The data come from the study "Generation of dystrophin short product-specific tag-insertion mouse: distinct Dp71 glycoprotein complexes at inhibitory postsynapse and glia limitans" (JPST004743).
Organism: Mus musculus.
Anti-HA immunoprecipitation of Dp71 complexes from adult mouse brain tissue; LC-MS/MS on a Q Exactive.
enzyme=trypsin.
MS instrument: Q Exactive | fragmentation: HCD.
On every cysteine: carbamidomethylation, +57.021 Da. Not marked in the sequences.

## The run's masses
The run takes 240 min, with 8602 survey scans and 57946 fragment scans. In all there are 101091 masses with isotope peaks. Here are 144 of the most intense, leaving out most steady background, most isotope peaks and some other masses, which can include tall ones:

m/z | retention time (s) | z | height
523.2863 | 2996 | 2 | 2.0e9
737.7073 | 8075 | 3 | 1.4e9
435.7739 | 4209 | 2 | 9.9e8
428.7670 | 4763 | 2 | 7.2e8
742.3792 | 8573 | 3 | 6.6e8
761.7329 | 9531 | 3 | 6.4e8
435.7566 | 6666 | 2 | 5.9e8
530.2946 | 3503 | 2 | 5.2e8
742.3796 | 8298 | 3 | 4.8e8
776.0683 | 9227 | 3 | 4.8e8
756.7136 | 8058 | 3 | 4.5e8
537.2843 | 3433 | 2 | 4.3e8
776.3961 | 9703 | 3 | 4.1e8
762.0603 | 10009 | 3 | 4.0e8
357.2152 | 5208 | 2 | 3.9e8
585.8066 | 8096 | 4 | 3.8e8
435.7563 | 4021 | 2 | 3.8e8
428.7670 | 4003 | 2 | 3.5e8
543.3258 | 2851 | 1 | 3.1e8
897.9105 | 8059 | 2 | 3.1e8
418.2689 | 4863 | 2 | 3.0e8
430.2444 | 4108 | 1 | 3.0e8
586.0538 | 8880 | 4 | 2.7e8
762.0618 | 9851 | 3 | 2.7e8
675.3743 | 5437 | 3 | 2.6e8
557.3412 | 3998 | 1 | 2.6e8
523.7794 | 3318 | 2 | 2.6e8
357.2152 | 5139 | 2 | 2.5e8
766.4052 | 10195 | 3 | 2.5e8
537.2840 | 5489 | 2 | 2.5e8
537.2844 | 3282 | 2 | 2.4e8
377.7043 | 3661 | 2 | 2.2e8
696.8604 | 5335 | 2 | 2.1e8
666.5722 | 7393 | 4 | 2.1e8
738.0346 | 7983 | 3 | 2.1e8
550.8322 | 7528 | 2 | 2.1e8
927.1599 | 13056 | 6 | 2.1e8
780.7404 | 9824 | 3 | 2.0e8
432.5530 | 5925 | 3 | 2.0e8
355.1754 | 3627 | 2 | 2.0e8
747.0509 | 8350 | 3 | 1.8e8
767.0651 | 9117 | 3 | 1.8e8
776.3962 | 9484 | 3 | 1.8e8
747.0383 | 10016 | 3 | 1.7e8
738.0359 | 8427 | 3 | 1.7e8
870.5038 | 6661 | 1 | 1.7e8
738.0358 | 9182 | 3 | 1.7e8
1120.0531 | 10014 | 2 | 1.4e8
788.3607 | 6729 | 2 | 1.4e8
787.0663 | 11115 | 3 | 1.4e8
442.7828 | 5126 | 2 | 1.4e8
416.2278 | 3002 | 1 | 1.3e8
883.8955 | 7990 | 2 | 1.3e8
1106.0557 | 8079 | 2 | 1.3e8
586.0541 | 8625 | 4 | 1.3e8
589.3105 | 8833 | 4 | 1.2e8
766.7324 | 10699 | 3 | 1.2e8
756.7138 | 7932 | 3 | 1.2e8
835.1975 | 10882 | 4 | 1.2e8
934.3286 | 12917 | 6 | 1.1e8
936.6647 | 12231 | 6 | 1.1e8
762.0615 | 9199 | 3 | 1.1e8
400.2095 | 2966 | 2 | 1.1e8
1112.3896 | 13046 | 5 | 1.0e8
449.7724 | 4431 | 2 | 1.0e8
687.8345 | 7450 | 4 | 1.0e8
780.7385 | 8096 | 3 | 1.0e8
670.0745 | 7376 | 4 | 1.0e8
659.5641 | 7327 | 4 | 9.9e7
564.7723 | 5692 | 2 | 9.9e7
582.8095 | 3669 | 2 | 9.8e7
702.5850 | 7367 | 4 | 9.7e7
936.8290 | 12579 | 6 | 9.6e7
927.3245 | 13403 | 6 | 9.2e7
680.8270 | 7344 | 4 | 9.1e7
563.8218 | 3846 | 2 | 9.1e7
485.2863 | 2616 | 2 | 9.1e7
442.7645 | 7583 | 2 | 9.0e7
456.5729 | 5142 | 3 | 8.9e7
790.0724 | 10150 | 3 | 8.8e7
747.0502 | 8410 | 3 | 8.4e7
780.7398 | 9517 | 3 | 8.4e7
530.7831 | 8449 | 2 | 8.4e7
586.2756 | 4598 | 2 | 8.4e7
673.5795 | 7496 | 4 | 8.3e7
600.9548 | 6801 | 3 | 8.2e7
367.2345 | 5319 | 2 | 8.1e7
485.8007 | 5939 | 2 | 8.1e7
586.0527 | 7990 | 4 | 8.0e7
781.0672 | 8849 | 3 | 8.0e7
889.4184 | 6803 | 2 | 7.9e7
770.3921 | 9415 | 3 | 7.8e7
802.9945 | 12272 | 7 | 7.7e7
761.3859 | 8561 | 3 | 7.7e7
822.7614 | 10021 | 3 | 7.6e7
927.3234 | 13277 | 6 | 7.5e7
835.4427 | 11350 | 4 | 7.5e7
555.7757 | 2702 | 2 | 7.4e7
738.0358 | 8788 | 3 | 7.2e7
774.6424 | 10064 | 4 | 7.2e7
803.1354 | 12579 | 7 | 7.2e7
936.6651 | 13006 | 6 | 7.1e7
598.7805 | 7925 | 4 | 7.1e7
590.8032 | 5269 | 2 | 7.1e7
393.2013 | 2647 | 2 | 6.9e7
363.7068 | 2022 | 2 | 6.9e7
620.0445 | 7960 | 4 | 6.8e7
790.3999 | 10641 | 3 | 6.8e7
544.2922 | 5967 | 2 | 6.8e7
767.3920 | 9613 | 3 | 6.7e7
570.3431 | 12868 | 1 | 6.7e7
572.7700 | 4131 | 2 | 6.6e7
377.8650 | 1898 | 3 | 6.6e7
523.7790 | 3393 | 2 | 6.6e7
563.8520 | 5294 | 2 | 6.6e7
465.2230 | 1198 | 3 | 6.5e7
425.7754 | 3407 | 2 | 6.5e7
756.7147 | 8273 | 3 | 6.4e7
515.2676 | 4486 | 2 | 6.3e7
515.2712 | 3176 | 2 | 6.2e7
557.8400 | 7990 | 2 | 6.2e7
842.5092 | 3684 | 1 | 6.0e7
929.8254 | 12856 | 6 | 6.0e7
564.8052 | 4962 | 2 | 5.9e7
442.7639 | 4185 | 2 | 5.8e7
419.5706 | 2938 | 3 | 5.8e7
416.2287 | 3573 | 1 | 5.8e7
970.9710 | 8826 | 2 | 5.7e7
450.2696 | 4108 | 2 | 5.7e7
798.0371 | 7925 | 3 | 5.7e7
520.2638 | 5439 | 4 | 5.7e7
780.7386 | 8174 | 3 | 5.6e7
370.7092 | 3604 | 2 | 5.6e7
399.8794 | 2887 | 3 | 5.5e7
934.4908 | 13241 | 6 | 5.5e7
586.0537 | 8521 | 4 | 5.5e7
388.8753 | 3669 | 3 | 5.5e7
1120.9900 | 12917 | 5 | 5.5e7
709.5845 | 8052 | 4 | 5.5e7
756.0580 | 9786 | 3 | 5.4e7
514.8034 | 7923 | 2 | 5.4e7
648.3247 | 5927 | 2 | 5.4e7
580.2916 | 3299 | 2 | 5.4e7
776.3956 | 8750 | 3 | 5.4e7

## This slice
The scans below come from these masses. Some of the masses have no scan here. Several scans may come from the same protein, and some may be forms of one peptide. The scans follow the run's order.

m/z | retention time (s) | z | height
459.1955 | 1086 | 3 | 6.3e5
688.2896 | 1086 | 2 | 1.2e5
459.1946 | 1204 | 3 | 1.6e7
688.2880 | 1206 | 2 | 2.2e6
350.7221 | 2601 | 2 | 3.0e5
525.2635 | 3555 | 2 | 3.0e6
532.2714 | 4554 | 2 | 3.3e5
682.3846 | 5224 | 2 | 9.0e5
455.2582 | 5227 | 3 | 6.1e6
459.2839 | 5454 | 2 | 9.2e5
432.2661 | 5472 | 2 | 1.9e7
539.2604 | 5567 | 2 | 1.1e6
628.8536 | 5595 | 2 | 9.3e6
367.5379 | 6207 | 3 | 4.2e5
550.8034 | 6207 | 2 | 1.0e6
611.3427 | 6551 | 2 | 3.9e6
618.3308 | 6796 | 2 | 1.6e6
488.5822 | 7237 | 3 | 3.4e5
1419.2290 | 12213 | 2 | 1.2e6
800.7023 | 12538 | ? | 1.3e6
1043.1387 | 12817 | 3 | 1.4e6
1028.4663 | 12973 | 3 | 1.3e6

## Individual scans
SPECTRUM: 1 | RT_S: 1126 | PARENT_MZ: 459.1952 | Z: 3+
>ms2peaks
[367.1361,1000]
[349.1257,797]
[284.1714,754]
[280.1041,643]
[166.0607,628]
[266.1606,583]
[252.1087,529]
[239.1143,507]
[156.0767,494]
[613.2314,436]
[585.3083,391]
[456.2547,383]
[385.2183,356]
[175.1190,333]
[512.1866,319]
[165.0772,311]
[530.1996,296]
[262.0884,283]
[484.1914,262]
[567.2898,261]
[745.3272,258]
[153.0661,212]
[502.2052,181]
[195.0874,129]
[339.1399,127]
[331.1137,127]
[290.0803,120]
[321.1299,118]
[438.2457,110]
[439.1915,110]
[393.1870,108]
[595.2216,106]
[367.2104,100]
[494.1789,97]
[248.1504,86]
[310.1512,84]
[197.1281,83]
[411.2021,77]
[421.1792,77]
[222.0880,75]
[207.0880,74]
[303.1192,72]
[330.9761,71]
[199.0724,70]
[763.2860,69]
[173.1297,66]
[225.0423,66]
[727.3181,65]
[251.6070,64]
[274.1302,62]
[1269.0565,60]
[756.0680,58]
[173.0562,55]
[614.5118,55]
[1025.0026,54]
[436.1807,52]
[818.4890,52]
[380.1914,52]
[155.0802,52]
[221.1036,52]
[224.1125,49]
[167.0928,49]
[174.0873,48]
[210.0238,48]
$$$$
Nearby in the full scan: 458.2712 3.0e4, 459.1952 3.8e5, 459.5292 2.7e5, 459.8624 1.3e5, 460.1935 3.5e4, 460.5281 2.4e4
Peptide: [Formyl]-HNSYTCEATHK
Assignment confidence: strong, 85%
Other possibilities: n/a
Source protein: Igk protein (Igk, Q58EU8)
What each peak is: 284.1714 = y2, 385.2183 = y3, 456.2547 = y4, 745.3272 = y6, 166.0607 = b1, 280.1041 = b2, 367.1361 = b3, 530.1996 = b4, 266.1606 = y2-H2O, 367.2104 = y3-H2O, 438.2457 = y4-H2O, 567.2898 = y5-H2O, 727.3181 = y6-H2O, 349.1257 = b3-H2O, 512.1866 = b4-H2O, 613.2314 = b5-H2O, 252.1087 = a2, 339.1399 = a3, 502.2052 = a4, 221.1036 = internal-TH-H2O, 239.1143 = internal-TH, 290.0803 = internal-CE, 310.1512 = internal-ATH, 439.1915 = internal-EATH

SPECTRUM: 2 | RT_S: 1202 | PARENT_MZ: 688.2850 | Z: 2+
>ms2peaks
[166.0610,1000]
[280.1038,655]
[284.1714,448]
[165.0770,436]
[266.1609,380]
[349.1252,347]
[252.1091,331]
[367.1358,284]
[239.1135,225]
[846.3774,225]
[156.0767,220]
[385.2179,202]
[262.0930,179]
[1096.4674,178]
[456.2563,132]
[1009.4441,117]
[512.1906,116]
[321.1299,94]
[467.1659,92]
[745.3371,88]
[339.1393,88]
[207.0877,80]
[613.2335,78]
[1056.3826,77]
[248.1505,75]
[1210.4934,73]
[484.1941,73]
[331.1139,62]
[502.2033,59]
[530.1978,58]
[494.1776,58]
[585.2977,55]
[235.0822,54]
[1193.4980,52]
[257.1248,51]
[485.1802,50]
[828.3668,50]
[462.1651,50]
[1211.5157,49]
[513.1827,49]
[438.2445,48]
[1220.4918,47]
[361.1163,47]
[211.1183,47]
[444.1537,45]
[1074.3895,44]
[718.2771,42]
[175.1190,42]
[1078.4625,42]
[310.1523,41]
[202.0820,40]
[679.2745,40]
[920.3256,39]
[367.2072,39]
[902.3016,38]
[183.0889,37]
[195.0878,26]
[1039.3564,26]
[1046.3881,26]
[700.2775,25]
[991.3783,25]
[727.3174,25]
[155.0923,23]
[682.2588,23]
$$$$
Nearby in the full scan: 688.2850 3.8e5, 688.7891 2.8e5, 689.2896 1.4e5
The same neutral mass as scan 1, at another charge. Shared peaks include that scan's b1, b2, b3, b4, y2, y3, y4 and y6.
Peptide: [Formyl]-HNSYTCEATHK
Assignment confidence: strong, 90%
Other possibilities: n/a
Source protein: Igk protein (Igk, Q58EU8)
What each peak is: 284.1714 = y2, 385.2179 = y3, 456.2563 = y4, 585.2977 = y5, 745.3371 = y6, 846.3774 = y7, 1009.4441 = y8, 1096.4674 = y9, 166.0610 = b1, 280.1038 = b2, 367.1358 = b3, 530.1978 = b4, 920.3256 = b7, 266.1609 = y2-H2O, 367.2072 = y3-H2O, 438.2445 = y4-H2O, 727.3174 = y6-H2O, 828.3668 = y7-H2O, 1078.4625 = y9-H2O, 1193.4980 = y10-NH3, 262.0930 = b2-H2O, 349.1252 = b3-H2O, 512.1906 = b4-H2O, 613.2335 = b5-H2O, 902.3016 = b7-H2O, 1074.3895 = b9-H2O, 252.1091 = a2, 339.1393 = a3, 502.2033 = a4, 679.2745 = prec-H2O^2, 202.0820 = internal-NS, 211.1183 = internal-TH-CO, 239.1135 = internal-TH, 310.1523 = internal-ATH, 361.1163 = internal-CEA, 462.1651 = internal-TCEA

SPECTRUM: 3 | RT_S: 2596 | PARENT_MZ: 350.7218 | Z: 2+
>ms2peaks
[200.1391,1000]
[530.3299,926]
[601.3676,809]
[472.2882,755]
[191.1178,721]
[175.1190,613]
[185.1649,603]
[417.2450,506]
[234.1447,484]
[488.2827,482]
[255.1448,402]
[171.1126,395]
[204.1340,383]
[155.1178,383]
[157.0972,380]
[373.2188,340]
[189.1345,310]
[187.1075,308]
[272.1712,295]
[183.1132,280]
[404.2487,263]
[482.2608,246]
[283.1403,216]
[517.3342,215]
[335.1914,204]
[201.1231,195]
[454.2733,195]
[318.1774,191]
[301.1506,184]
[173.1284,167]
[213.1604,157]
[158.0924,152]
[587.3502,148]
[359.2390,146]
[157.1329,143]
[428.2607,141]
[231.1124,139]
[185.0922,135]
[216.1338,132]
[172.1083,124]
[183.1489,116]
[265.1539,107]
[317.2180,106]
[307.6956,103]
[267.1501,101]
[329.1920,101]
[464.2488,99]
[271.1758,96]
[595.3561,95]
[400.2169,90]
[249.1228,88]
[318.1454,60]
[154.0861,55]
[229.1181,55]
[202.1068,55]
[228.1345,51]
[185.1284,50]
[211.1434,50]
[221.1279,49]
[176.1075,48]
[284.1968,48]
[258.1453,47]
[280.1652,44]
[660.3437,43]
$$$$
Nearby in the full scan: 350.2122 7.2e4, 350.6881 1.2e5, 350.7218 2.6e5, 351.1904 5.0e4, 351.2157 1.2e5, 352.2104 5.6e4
Peptide: LVAK[Formyl]GGK
Assignment confidence: strong, 85%
Other possibilities: n/a
Source protein: Large ribosomal subunit protein eL22 (Rpl22, P67984)
What each peak is: 204.1340 = y2, 417.2450 = y4, 488.2827 = y5, 587.3502 = y6, 213.1604 = b2, 284.1968 = b3, 187.1075 = y2-NH3, 400.2169 = y4-NH3, 185.1649 = a2

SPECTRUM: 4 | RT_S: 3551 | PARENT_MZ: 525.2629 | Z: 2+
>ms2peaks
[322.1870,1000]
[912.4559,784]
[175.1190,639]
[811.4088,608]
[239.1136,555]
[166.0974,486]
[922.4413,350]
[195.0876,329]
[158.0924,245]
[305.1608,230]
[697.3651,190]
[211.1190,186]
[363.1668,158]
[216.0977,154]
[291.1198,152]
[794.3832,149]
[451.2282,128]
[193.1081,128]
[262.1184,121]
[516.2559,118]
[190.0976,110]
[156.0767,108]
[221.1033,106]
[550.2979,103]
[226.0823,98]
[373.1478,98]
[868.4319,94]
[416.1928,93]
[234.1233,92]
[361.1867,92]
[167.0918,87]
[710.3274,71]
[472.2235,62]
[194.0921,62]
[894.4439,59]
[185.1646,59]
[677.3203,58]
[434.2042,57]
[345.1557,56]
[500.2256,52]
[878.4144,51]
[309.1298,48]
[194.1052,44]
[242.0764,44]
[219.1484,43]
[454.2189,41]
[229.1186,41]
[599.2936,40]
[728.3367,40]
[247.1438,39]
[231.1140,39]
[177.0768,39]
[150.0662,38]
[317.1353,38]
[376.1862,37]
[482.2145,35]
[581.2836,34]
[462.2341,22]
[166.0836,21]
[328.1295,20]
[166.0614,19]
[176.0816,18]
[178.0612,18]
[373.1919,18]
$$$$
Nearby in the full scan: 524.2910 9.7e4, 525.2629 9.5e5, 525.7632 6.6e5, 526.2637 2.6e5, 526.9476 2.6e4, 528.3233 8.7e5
Peptide: HTNFVEFR
Assignment confidence: very strong, 99%
Other possibilities: n/a
Source protein: AP-2 complex subunit sigma (Ap2s1, P62743)
What each peak is: 175.1190 = y1, 322.1870 = y2, 451.2282 = y3, 550.2979 = y4, 697.3651 = y5, 811.4088 = y6, 912.4559 = y7, 239.1136 = b2, 500.2256 = b4, 599.2936 = b5, 728.3367 = b6, 158.0924 = y1-NH3, 305.1608 = y2-NH3, 434.2042 = y3-NH3, 794.3832 = y6-NH3, 894.4439 = y7-H2O, 221.1033 = b2-H2O, 482.2145 = b4-H2O, 581.2836 = b5-H2O, 710.3274 = b6-H2O, 211.1190 = a2, 516.2559 = prec-H2O^2, 216.0977 = internal-TN, 219.1484 = internal-FV-CO, 229.1186 = internal-VE, 234.1233 = internal-NF-CO, 247.1438 = internal-FV, 262.1184 = internal-NF, 345.1557 = internal-TNF-H2O, 361.1867 = internal-NFV, 363.1668 = internal-TNF, 376.1862 = internal-FVE, 462.2341 = internal-TNFV

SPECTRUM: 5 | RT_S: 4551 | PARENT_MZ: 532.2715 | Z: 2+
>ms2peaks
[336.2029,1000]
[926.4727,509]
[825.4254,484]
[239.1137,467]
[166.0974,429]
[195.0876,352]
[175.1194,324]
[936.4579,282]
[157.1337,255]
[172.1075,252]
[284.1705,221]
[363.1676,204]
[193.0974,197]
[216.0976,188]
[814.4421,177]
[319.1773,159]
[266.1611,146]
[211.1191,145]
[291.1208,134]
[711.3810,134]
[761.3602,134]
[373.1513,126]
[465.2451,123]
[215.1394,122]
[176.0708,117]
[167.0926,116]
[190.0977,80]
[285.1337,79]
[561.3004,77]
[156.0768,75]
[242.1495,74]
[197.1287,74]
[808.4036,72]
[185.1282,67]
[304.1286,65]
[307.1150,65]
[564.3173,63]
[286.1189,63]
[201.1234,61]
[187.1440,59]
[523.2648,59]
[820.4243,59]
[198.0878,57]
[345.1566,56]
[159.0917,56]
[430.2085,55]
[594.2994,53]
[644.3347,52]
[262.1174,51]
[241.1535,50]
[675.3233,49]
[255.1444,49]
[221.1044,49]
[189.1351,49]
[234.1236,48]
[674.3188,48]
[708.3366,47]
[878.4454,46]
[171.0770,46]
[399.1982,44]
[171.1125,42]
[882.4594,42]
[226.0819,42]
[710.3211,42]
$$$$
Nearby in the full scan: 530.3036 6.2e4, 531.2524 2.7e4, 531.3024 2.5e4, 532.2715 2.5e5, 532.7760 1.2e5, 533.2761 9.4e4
Relative to scan 4, the neutral mass is about 14.02 Da heavier. Shared peaks include that scan's b2. Moved by the same mass: that scan's y1 to 189.1351, y2 to 336.2029, y3 to 465.2451, y4 to 564.3173, y5 to 711.3810.
Peptide: HTNFVEFR[Methyl]
Assignment confidence: strong, 85%
Other possibilities: n/a
Source protein: AP-2 complex subunit sigma (Ap2s1, P62743)
What each peak is: 189.1351 = y1, 336.2029 = y2, 465.2451 = y3, 564.3173 = y4, 711.3810 = y5, 825.4254 = y6, 926.4727 = y7, 239.1137 = b2, 172.1075 = y1-NH3, 319.1773 = y2-NH3, 808.4036 = y6-NH3, 221.1044 = b2-H2O, 710.3211 = b6-H2O, 211.1191 = a2, 523.2648 = prec-H2O^2, 198.0878 = internal-TN-H2O, 216.0976 = internal-TN, 234.1236 = internal-NF-CO, 262.1174 = internal-NF, 345.1566 = internal-TNF-H2O, 363.1676 = internal-TNF

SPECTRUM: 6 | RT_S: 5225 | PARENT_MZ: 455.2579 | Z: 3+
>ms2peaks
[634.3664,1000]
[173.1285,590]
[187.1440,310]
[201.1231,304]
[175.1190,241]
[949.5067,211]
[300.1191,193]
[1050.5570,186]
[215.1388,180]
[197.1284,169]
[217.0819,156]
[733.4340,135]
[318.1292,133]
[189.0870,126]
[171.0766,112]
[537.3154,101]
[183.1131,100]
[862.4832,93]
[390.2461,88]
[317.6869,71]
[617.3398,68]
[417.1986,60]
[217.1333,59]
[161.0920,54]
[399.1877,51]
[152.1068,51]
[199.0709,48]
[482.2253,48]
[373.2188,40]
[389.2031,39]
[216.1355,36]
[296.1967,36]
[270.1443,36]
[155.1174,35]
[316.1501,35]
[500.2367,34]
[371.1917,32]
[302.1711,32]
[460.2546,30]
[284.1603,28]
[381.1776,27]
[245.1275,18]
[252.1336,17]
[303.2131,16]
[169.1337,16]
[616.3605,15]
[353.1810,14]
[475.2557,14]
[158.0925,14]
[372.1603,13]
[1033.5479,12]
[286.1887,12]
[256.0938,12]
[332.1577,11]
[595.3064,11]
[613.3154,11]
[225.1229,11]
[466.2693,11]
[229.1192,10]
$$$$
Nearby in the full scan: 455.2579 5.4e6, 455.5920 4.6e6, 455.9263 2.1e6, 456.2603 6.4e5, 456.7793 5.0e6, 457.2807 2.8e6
Peptide: ITVTSEVPFSKR
Assignment confidence: very strong, 99%
Other possibilities: n/a
Source protein: Large ribosomal subunit protein eL22 (Rpl22, P67984)
What each peak is: 175.1190 = y1, 303.2131 = y2, 390.2461 = y3, 537.3154 = y4, 634.3664 = y5, 317.6869 = y5^2, 733.4340 = y6, 862.4832 = y7, 949.5067 = y8, 475.2557 = y8^2, 1050.5570 = y9, 215.1388 = b2, 158.0925 = y1-NH3, 286.1887 = y2-NH3, 373.2188 = y3-NH3, 616.3605 = y5-H2O, 617.3398 = y5-NH3, 197.1284 = b2-H2O, 296.1967 = b3-H2O, 613.3154 = b6-H2O, 187.1440 = a2, 161.0920 = internal-TS-CO, 171.0766 = internal-TS-H2O, 173.1285 = internal-TV-CO, 183.1131 = internal-TV-H2O, 189.0870 = internal-TS, 199.0709 = internal-SE-H2O, 201.1231 = internal-TV, 216.1355 = internal-SK, 217.0819 = internal-SE, 217.1333 = internal-PF-CO, 229.1192 = internal-EV, 245.1275 = internal-PF, 284.1603 = internal-TVT-H2O, 300.1191 = internal-TSE-H2O, 302.1711 = internal-TVT, 316.1501 = internal-SEV, 318.1292 = internal-TSE, 332.1577 = internal-PFS, 389.2031 = internal-TVTS, 417.1986 = internal-VTSE, 460.2546 = internal-PFSK

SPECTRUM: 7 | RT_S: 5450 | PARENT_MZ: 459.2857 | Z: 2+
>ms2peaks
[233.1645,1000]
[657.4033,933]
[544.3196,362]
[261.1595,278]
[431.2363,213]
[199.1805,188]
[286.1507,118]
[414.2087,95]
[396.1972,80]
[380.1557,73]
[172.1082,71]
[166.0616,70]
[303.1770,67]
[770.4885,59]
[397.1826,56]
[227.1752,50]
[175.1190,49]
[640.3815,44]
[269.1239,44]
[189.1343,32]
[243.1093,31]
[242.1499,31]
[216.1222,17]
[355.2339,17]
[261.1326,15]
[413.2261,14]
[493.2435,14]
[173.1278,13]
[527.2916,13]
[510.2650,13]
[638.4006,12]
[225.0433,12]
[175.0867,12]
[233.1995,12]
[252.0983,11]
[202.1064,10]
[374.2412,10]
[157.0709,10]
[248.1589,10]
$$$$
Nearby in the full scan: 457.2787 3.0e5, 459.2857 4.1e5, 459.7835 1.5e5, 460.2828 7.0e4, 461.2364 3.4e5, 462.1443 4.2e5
Peptide: FILIQNR[Methyl]
Assignment confidence: strong, 90%
Other possibilities: n/a
Source protein: AP-2 complex subunit sigma (Ap2s1, P62743)
What each peak is: 189.1343 = y1, 303.1770 = y2, 431.2363 = y3, 544.3196 = y4, 657.4033 = y5, 770.4885 = y6, 261.1595 = b2, 374.2412 = b3, 172.1082 = y1-NH3, 286.1507 = y2-NH3, 413.2261 = y3-H2O, 414.2087 = y3-NH3, 527.2916 = y4-NH3, 640.3815 = y5-NH3, 233.1645 = a2, 199.1805 = internal-IL-CO, 227.1752 = internal-IL, 242.1499 = internal-IQ, 243.1093 = internal-QN, 355.2339 = internal-LIQ

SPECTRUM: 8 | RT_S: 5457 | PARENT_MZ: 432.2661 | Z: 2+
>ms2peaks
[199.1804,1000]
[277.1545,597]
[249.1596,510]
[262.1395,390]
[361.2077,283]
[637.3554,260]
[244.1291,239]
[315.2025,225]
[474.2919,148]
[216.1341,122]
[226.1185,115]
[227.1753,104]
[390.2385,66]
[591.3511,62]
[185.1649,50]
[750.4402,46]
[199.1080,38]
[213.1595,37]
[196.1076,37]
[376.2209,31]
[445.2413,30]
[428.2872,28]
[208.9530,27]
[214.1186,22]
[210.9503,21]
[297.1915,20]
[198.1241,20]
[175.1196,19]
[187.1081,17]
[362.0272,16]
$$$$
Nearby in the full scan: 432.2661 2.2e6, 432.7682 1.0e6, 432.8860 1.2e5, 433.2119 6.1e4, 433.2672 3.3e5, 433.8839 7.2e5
Peptide: LIYLVS[Formyl]K
Assignment confidence: strong, 90%
Other possibilities: n/a
Source protein: Igk protein (Igk, Q58EU8)
What each peak is: 262.1395 = y2, 361.2077 = y3, 474.2919 = y4, 637.3554 = y5, 750.4402 = y6, 227.1753 = b2, 390.2385 = b3, 244.1291 = y2-H2O, 199.1804 = a2, 185.1649 = internal-LV-CO, 213.1595 = internal-LV, 249.1596 = internal-IY-CO, 277.1545 = internal-IY, 376.2209 = internal-YLV

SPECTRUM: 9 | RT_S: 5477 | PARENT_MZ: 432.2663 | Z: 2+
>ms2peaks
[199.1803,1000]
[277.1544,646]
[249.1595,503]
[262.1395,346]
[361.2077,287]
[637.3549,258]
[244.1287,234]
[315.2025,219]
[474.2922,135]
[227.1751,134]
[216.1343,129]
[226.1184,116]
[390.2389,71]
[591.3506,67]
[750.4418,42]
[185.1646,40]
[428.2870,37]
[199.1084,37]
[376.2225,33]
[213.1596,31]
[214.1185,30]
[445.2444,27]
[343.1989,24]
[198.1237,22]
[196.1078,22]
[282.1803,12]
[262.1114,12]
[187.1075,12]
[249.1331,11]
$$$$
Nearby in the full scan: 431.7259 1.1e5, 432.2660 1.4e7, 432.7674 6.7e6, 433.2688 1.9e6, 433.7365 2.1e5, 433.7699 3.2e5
The same precursor as scan 8 and at about the same time. Recurring here: that scan's b2, b3, y2, y3, y4, y5 and y6.
Peptide: LIYLVS[Formyl]K
Assignment confidence: strong, 90%
Other possibilities: n/a
Source protein: Igk protein (Igk, Q58EU8)
What each peak is: 262.1395 = y2, 361.2077 = y3, 474.2922 = y4, 637.3549 = y5, 750.4418 = y6, 227.1751 = b2, 390.2389 = b3, 244.1287 = y2-H2O, 343.1989 = y3-H2O, 199.1803 = a2, 185.1646 = internal-LV-CO, 213.1596 = internal-LV, 249.1595 = internal-IY-CO, 277.1544 = internal-IY, 376.2225 = internal-YLV

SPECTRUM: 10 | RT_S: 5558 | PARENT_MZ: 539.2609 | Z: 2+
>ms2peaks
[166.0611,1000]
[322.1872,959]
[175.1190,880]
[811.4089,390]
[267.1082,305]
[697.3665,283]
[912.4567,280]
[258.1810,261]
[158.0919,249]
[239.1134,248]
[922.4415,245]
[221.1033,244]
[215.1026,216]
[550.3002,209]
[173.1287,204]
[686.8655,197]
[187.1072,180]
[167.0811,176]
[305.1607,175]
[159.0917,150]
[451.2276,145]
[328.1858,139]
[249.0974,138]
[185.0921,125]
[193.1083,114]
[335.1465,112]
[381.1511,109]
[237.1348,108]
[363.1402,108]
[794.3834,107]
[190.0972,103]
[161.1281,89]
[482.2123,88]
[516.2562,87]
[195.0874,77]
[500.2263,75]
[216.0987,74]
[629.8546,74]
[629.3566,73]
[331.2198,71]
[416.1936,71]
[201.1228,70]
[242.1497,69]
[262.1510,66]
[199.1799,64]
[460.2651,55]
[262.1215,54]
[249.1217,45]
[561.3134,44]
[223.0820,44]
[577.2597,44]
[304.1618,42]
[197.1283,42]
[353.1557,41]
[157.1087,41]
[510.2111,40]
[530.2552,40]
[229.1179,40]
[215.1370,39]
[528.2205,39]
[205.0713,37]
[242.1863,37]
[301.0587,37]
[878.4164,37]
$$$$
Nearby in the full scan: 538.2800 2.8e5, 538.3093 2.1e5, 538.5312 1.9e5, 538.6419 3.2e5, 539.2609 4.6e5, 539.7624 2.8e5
Relative to scan 4, this peptide measures about 28.00 Da heavier. Recurring here: that scan's y1, y2, y3, y4, y5, y6 and y7. Moved by the same mass: that scan's b2 to 267.1082, b4 to 528.2205.
Peptide: [Formyl]-HTNFVEFR
Assignment confidence: strong, 90%
Other possibilities: n/a
Source protein: AP-2 complex subunit sigma (Ap2s1, P62743)
What each peak is: 175.1190 = y1, 322.1872 = y2, 451.2276 = y3, 550.3002 = y4, 697.3665 = y5, 811.4089 = y6, 912.4567 = y7, 166.0611 = b1, 267.1082 = b2, 381.1511 = b3, 528.2205 = b4, 157.1087 = y1-H2O, 158.0919 = y1-NH3, 305.1607 = y2-NH3, 794.3834 = y6-NH3, 249.0974 = b2-H2O, 363.1402 = b3-H2O, 510.2111 = b4-H2O, 239.1134 = a2, 353.1557 = a3, 500.2263 = a4, 530.2552 = prec-H2O^2, 201.1228 = internal-VE-CO, 216.0987 = internal-TN, 229.1179 = internal-VE

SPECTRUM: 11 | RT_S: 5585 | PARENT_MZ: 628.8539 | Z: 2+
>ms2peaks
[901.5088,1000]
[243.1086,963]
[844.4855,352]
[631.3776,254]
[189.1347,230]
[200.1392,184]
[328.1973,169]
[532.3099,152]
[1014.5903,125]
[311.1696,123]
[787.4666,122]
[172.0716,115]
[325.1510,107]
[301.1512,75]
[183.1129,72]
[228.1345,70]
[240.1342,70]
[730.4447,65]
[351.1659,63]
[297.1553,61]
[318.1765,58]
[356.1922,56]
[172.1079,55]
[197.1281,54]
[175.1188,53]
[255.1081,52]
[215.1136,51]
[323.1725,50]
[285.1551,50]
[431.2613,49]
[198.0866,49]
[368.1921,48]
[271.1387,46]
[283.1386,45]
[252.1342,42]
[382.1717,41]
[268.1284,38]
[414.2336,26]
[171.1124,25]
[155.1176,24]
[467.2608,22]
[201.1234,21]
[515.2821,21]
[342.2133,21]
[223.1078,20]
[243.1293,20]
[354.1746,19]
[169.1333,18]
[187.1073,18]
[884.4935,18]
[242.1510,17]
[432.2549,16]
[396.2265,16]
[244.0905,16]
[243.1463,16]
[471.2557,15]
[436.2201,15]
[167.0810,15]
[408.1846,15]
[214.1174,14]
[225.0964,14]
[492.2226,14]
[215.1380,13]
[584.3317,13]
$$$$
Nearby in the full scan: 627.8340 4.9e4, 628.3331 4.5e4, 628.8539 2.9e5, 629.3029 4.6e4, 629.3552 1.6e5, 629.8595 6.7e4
Peptide: AGNLGGGVVTIER[Methyl]
Assignment confidence: moderate, 70%
Other possibilities: AGNLGGGVVTIE[Methyl]R [very weak, 20%]
Source protein: Large ribosomal subunit protein eL22 (Rpl22, P67984)
What each peak is (best match): 189.1347 = y1, 318.1765 = y2, 431.2613 = y3, 532.3099 = y4, 631.3776 = y5, 730.4447 = y6, 787.4666 = y7, 844.4855 = y8, 901.5088 = y9, 1014.5903 = y10, 243.1086 = b3, 356.1922 = b4, 172.1079 = y1-NH3, 301.1512 = y2-NH3, 414.2336 = y3-NH3, 515.2821 = y4-NH3, 584.3317 = y12-H2O^2, 225.0964 = b3-H2O, 215.1136 = a3, 328.1973 = a4, 171.1124 = internal-LG, 172.0716 = internal-GN, 183.1129 = internal-VT-H2O, 197.1281 = internal-TI-H2O, 200.1392 = internal-NL-CO, 201.1234 = internal-VT, 214.1174 = internal-GGV, 215.1380 = internal-TI, 228.1345 = internal-NL, 271.1387 = internal-GGGV, 285.1551 = internal-GNL

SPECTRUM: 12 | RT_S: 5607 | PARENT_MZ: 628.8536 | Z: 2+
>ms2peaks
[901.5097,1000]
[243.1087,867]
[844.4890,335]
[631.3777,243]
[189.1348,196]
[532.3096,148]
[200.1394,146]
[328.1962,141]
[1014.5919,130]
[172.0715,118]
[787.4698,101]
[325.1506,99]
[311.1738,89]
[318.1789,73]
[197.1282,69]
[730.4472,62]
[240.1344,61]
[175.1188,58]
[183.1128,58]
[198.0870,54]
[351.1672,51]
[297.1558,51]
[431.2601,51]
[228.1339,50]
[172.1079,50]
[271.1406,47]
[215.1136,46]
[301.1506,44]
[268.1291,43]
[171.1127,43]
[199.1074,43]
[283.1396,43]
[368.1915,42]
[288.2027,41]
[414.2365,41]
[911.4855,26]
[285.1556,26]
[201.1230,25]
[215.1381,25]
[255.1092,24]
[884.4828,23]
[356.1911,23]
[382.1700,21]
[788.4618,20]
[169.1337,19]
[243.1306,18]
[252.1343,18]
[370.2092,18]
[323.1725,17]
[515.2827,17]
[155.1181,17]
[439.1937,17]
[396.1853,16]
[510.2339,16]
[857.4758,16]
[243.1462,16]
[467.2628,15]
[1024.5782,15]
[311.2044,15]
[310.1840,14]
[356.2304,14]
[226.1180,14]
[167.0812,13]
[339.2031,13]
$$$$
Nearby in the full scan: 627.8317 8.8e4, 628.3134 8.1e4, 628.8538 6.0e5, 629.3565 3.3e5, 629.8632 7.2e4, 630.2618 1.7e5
Peptide: AGNLGGGVVTIER[Methyl]
Assignment confidence: moderate, 70%
Other possibilities: AGNLGGGVVTIE[Methyl]R [very weak, 20%]
Source protein: Large ribosomal subunit protein eL22 (Rpl22, P67984)
What each peak is (best match): 189.1348 = y1, 318.1789 = y2, 431.2601 = y3, 532.3096 = y4, 631.3777 = y5, 730.4472 = y6, 787.4698 = y7, 844.4890 = y8, 901.5097 = y9, 1014.5919 = y10, 243.1087 = b3, 356.1911 = b4, 172.1079 = y1-NH3, 301.1506 = y2-NH3, 414.2365 = y3-NH3, 515.2827 = y4-NH3, 884.4828 = y9-NH3, 396.1853 = b5-NH3, 510.2339 = b7-NH3, 215.1136 = a3, 328.1962 = a4, 171.1127 = internal-LG, 172.0715 = internal-GN, 183.1128 = internal-VT-H2O, 197.1282 = internal-TI-H2O, 200.1394 = internal-NL-CO, 201.1230 = internal-VT, 215.1381 = internal-TI, 228.1339 = internal-NL, 271.1406 = internal-GGGV, 285.1556 = internal-GNL

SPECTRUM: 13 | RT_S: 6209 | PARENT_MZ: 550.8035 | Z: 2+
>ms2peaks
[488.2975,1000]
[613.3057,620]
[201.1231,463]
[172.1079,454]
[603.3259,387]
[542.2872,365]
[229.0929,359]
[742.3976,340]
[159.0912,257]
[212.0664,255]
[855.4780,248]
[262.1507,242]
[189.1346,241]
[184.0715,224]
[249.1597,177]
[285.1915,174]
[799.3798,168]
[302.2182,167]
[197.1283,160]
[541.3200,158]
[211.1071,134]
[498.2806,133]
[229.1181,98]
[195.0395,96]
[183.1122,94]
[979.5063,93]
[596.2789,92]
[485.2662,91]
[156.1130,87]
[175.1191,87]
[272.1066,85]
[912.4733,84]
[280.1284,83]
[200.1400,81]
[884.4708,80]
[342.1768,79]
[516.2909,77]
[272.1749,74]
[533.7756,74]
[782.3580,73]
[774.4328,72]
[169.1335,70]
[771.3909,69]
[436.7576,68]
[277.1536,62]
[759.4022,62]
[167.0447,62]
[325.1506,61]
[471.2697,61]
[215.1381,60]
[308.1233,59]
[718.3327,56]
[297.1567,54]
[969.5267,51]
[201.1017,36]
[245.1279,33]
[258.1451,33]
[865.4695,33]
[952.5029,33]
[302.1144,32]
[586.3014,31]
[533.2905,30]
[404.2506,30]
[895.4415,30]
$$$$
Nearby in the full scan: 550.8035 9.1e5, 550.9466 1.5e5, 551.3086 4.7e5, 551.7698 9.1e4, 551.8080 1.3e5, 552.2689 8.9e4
Peptide: NNLRDWLR[Methyl]
Assignment confidence: strong, 90%
Other possibilities: n/a
Source protein: Large ribosomal subunit protein eL22 (Rpl22, P67984) (or a close relative)
What each peak is: 189.1346 = y1, 302.2182 = y2, 488.2975 = y3, 603.3259 = y4, 436.7576 = y6^2, 229.0929 = b2, 342.1768 = b3, 498.2806 = b4, 613.3057 = b5, 799.3798 = b6, 912.4733 = b7, 172.1079 = y1-NH3, 285.1915 = y2-NH3, 471.2697 = y3-NH3, 586.3014 = y4-NH3, 742.3976 = y5-NH3, 855.4780 = y6-NH3, 969.5267 = y7-NH3, 485.2662 = y7-NH3^2, 212.0664 = b2-NH3, 325.1506 = b3-NH3, 596.2789 = b5-NH3, 782.3580 = b6-NH3, 895.4415 = b7-NH3, 771.3909 = a6, 884.4708 = a7, 542.2872 = prec-NH3^2, 302.1144 = internal-DW, 159.0912 = imm. W

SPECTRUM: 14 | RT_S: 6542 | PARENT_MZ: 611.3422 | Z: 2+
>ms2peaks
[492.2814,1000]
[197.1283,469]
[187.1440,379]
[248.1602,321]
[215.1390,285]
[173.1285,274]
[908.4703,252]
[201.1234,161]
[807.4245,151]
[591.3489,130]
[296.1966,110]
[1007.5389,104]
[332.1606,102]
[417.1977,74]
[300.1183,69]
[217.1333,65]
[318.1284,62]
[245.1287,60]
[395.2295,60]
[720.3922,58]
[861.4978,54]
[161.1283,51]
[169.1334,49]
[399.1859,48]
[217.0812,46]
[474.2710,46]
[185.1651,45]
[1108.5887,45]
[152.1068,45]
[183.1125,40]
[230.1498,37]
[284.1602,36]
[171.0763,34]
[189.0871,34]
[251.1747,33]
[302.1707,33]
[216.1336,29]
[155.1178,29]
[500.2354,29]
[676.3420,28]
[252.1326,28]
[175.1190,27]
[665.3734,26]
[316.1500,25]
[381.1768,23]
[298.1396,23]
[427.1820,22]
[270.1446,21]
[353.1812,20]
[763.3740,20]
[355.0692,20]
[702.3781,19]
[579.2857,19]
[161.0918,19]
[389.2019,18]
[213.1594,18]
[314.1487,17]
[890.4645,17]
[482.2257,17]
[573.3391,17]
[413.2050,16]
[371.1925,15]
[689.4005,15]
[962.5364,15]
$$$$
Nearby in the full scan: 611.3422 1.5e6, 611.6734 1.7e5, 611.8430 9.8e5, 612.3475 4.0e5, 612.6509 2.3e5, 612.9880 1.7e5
Peptide: not identified

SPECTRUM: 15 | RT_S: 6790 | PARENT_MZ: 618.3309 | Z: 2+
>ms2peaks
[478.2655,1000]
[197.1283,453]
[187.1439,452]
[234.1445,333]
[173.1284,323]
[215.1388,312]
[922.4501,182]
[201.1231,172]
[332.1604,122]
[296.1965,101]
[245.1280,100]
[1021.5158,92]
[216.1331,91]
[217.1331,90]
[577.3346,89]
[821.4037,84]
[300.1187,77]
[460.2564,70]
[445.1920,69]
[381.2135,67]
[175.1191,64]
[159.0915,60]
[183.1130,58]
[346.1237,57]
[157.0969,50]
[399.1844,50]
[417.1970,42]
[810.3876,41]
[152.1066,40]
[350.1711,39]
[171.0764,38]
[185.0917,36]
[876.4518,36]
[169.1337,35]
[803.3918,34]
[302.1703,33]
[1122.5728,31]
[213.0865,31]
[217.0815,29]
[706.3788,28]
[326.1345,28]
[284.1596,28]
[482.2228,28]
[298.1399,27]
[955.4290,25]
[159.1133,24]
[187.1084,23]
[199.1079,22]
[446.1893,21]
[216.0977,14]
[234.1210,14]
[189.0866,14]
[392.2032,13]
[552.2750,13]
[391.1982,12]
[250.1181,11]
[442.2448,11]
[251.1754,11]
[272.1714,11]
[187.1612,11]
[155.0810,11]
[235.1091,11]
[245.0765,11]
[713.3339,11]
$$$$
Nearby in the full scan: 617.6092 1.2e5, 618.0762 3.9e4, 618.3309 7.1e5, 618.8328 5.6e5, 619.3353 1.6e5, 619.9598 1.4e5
Compared with scan 6, the neutral mass is about 128.10 Da lighter. Shared peaks include that scan's b2. Shifted by that mass: that scan's y8 to 821.4037 (y7 here), y9 to 922.4501 (y8 here).
Peptide: ITVTS[Formyl]EVPFSK
Assignment confidence: strong, 90%
Other possibilities: n/a
Source protein: Large ribosomal subunit protein eL22 (Rpl22, P67984)
What each peak is: 234.1445 = y2, 381.2135 = y3, 478.2655 = y4, 577.3346 = y5, 706.3788 = y6, 821.4037 = y7, 922.4501 = y8, 1021.5158 = y9, 1122.5728 = y10, 215.1388 = b2, 216.1331 = y2-H2O, 460.2564 = y4-H2O, 803.3918 = y7-H2O, 197.1283 = b2-H2O, 296.1965 = b3-H2O, 187.1439 = a2, 173.1284 = internal-TV-CO, 183.1130 = internal-TV-H2O, 189.0866 = internal-TS[Formyl]-CO, 201.1231 = internal-TV, 217.0815 = internal-TS[Formyl], 217.1331 = internal-PF-CO, 235.1091 = internal-FS, 245.0765 = internal-S[Formyl]E, 245.1280 = internal-PF, 284.1596 = internal-TVT-H2O, 302.1703 = internal-TVT, 332.1604 = internal-PFS, 346.1237 = internal-TS[Formyl]E, 417.1970 = internal-TVTS[Formyl], 445.1920 = internal-VTS[Formyl]E

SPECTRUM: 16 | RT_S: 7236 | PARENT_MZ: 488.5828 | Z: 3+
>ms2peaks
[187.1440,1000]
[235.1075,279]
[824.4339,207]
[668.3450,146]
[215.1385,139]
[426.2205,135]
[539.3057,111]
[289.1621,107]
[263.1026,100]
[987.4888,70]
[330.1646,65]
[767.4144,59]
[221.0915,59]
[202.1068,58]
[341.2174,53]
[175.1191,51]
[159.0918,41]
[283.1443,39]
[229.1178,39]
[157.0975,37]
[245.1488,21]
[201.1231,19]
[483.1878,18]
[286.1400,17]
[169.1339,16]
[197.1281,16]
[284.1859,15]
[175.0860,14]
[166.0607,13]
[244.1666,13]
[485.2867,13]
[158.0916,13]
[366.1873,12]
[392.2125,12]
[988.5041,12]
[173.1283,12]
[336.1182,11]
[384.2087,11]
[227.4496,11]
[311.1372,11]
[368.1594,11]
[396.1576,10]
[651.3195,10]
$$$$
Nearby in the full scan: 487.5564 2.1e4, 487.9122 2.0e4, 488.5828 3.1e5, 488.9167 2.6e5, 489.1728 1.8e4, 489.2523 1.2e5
Peptide: TLDFYGVELHGGR
Assignment confidence: very strong, 99%
Other possibilities: n/a
Source protein: Tyrosine-protein phosphatase non-receptor type 3 (Ptpn3, A2ALK8)
What each peak is: 175.1191 = y1, 289.1621 = y3, 426.2205 = y4, 539.3057 = y5, 668.3450 = y6, 767.4144 = y7, 384.2087 = y7^2, 824.4339 = y8, 987.4888 = y9, 215.1385 = b2, 330.1646 = b3, 158.0916 = y1-NH3, 651.3195 = y6-NH3, 197.1281 = b2-H2O, 187.1440 = a2, 157.0975 = internal-GV, 201.1231 = internal-LD-CO, 221.0915 = internal-YG, 229.1178 = internal-LD, 235.1075 = internal-DF-CO, 263.1026 = internal-DF, 283.1443 = internal-FY-CO, 286.1400 = internal-GVE, 311.1372 = internal-FY, 368.1594 = internal-FYG, 483.1878 = internal-DFYG

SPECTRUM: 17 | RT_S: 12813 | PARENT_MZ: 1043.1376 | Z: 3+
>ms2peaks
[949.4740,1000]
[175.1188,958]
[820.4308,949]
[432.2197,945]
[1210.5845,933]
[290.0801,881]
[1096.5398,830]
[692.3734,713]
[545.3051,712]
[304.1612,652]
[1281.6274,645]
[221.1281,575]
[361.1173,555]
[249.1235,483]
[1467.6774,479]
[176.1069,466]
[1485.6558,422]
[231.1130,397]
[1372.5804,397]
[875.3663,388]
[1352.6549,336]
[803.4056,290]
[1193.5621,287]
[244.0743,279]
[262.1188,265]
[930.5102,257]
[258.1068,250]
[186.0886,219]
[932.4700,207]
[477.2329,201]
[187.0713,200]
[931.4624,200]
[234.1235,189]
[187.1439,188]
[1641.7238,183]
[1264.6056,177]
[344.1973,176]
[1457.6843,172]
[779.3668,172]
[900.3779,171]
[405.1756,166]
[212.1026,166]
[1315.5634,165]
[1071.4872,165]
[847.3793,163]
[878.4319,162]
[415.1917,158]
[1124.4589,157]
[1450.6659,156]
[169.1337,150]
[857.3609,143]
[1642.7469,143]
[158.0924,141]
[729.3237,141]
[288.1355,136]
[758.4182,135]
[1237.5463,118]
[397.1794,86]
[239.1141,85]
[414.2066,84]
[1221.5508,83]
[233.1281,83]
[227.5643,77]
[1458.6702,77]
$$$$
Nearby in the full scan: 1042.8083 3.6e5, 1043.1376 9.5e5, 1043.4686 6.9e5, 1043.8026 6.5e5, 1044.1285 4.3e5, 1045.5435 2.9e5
Peptide: none found

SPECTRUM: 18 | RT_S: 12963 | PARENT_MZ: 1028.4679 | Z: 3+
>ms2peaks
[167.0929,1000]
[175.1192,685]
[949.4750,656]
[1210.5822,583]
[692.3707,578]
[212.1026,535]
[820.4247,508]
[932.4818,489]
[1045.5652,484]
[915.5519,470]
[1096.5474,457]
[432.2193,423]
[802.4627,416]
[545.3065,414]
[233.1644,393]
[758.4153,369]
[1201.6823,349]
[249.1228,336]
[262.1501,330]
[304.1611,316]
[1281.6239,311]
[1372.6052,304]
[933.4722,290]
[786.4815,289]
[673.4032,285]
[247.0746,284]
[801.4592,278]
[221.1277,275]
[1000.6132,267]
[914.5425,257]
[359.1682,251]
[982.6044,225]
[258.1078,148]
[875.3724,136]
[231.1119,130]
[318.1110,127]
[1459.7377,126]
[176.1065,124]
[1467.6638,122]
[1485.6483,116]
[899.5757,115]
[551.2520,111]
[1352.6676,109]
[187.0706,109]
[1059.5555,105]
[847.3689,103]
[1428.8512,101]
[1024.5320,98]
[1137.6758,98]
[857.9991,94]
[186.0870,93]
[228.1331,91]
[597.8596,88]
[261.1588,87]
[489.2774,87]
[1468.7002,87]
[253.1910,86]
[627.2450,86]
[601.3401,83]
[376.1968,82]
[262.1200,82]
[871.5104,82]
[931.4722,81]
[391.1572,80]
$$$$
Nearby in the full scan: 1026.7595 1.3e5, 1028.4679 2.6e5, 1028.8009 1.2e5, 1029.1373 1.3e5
Peptide: FTLDCTHPVEDGIMDAANFEQFLQER
Assignment confidence: very strong, 99%
Other possibilities: n/a
Source protein: Large ribosomal subunit protein eL22 (Rpl22, P67984)
What each peak is: 175.1192 = y1, 304.1611 = y2, 432.2193 = y3, 545.3065 = y4, 692.3707 = y5, 820.4247 = y6, 949.4750 = y7, 1096.5474 = y8, 1210.5822 = y9, 1281.6239 = y10, 1352.6676 = y11, 249.1228 = b2, 875.3724 = b7, 1485.6483 = b13, 931.4722 = y7-H2O, 231.1119 = b2-H2O, 221.1277 = a2, 258.1078 = internal-DAA, 318.1110 = internal-MDA

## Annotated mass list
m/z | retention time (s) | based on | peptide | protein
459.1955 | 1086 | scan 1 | [Formyl]-HNSYTCEATHK | Igk
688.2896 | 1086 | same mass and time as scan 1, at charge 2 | [Formyl]-HNSYTCEATHK | Igk
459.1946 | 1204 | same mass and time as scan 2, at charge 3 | [Formyl]-HNSYTCEATHK | Igk
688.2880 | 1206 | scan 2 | [Formyl]-HNSYTCEATHK | Igk
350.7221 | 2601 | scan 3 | LVAK[Formyl]GGK | Rpl22
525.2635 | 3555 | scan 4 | HTNFVEFR | Ap2s1
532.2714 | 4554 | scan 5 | HTNFVEFR[Methyl] | Ap2s1
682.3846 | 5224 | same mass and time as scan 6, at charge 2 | ITVTSEVPFSKR | Rpl22
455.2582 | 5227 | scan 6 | ITVTSEVPFSKR | Rpl22
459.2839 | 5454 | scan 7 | FILIQNR[Methyl] | Ap2s1
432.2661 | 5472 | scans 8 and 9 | LIYLVS[Formyl]K | Igk
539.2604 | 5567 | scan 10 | [Formyl]-HTNFVEFR | Ap2s1
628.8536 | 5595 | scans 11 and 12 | AGNLGGGVVTIER[Methyl] (site uncertain) | Rpl22
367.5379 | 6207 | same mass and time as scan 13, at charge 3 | NNLRDWLR[Methyl] | Rpl22 (or a close relative)
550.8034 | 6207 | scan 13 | NNLRDWLR[Methyl] | Rpl22 (or a close relative)
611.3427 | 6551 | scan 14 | unassigned | -
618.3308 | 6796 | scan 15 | ITVTS[Formyl]EVPFSK | Rpl22
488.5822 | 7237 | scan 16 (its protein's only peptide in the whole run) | TLDFYGVELHGGR | Ptpn3 (rests on one peptide)
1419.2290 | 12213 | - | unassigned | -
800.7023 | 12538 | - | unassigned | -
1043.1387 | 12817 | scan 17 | unassigned | -
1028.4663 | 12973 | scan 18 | FTLDCTHPVEDGIMDAANFEQFLQER | Rpl22

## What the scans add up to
- Scans 1, 2, 8 and 9: 2 peptides of Igk protein (Igk, Q58EU8). These scans cover residues 72-78 and 214-224 of its 239 residues.
- Scans 3, 6, 11, 12, 13, 15 and 18: 6 peptides of Large ribosomal subunit protein eL22 (Rpl22, P67984). These scans cover residues 7-13, 21-46, 53-65, 70-81 and 94-101 of its 128 residues. 1 of the peptides could also come from a close relative.
- Scans 4, 5, 7 and 10: 2 peptides of AP-2 complex subunit sigma (Ap2s1, P62743). These scans cover residues 4-10 and 46-53 of its 142 residues.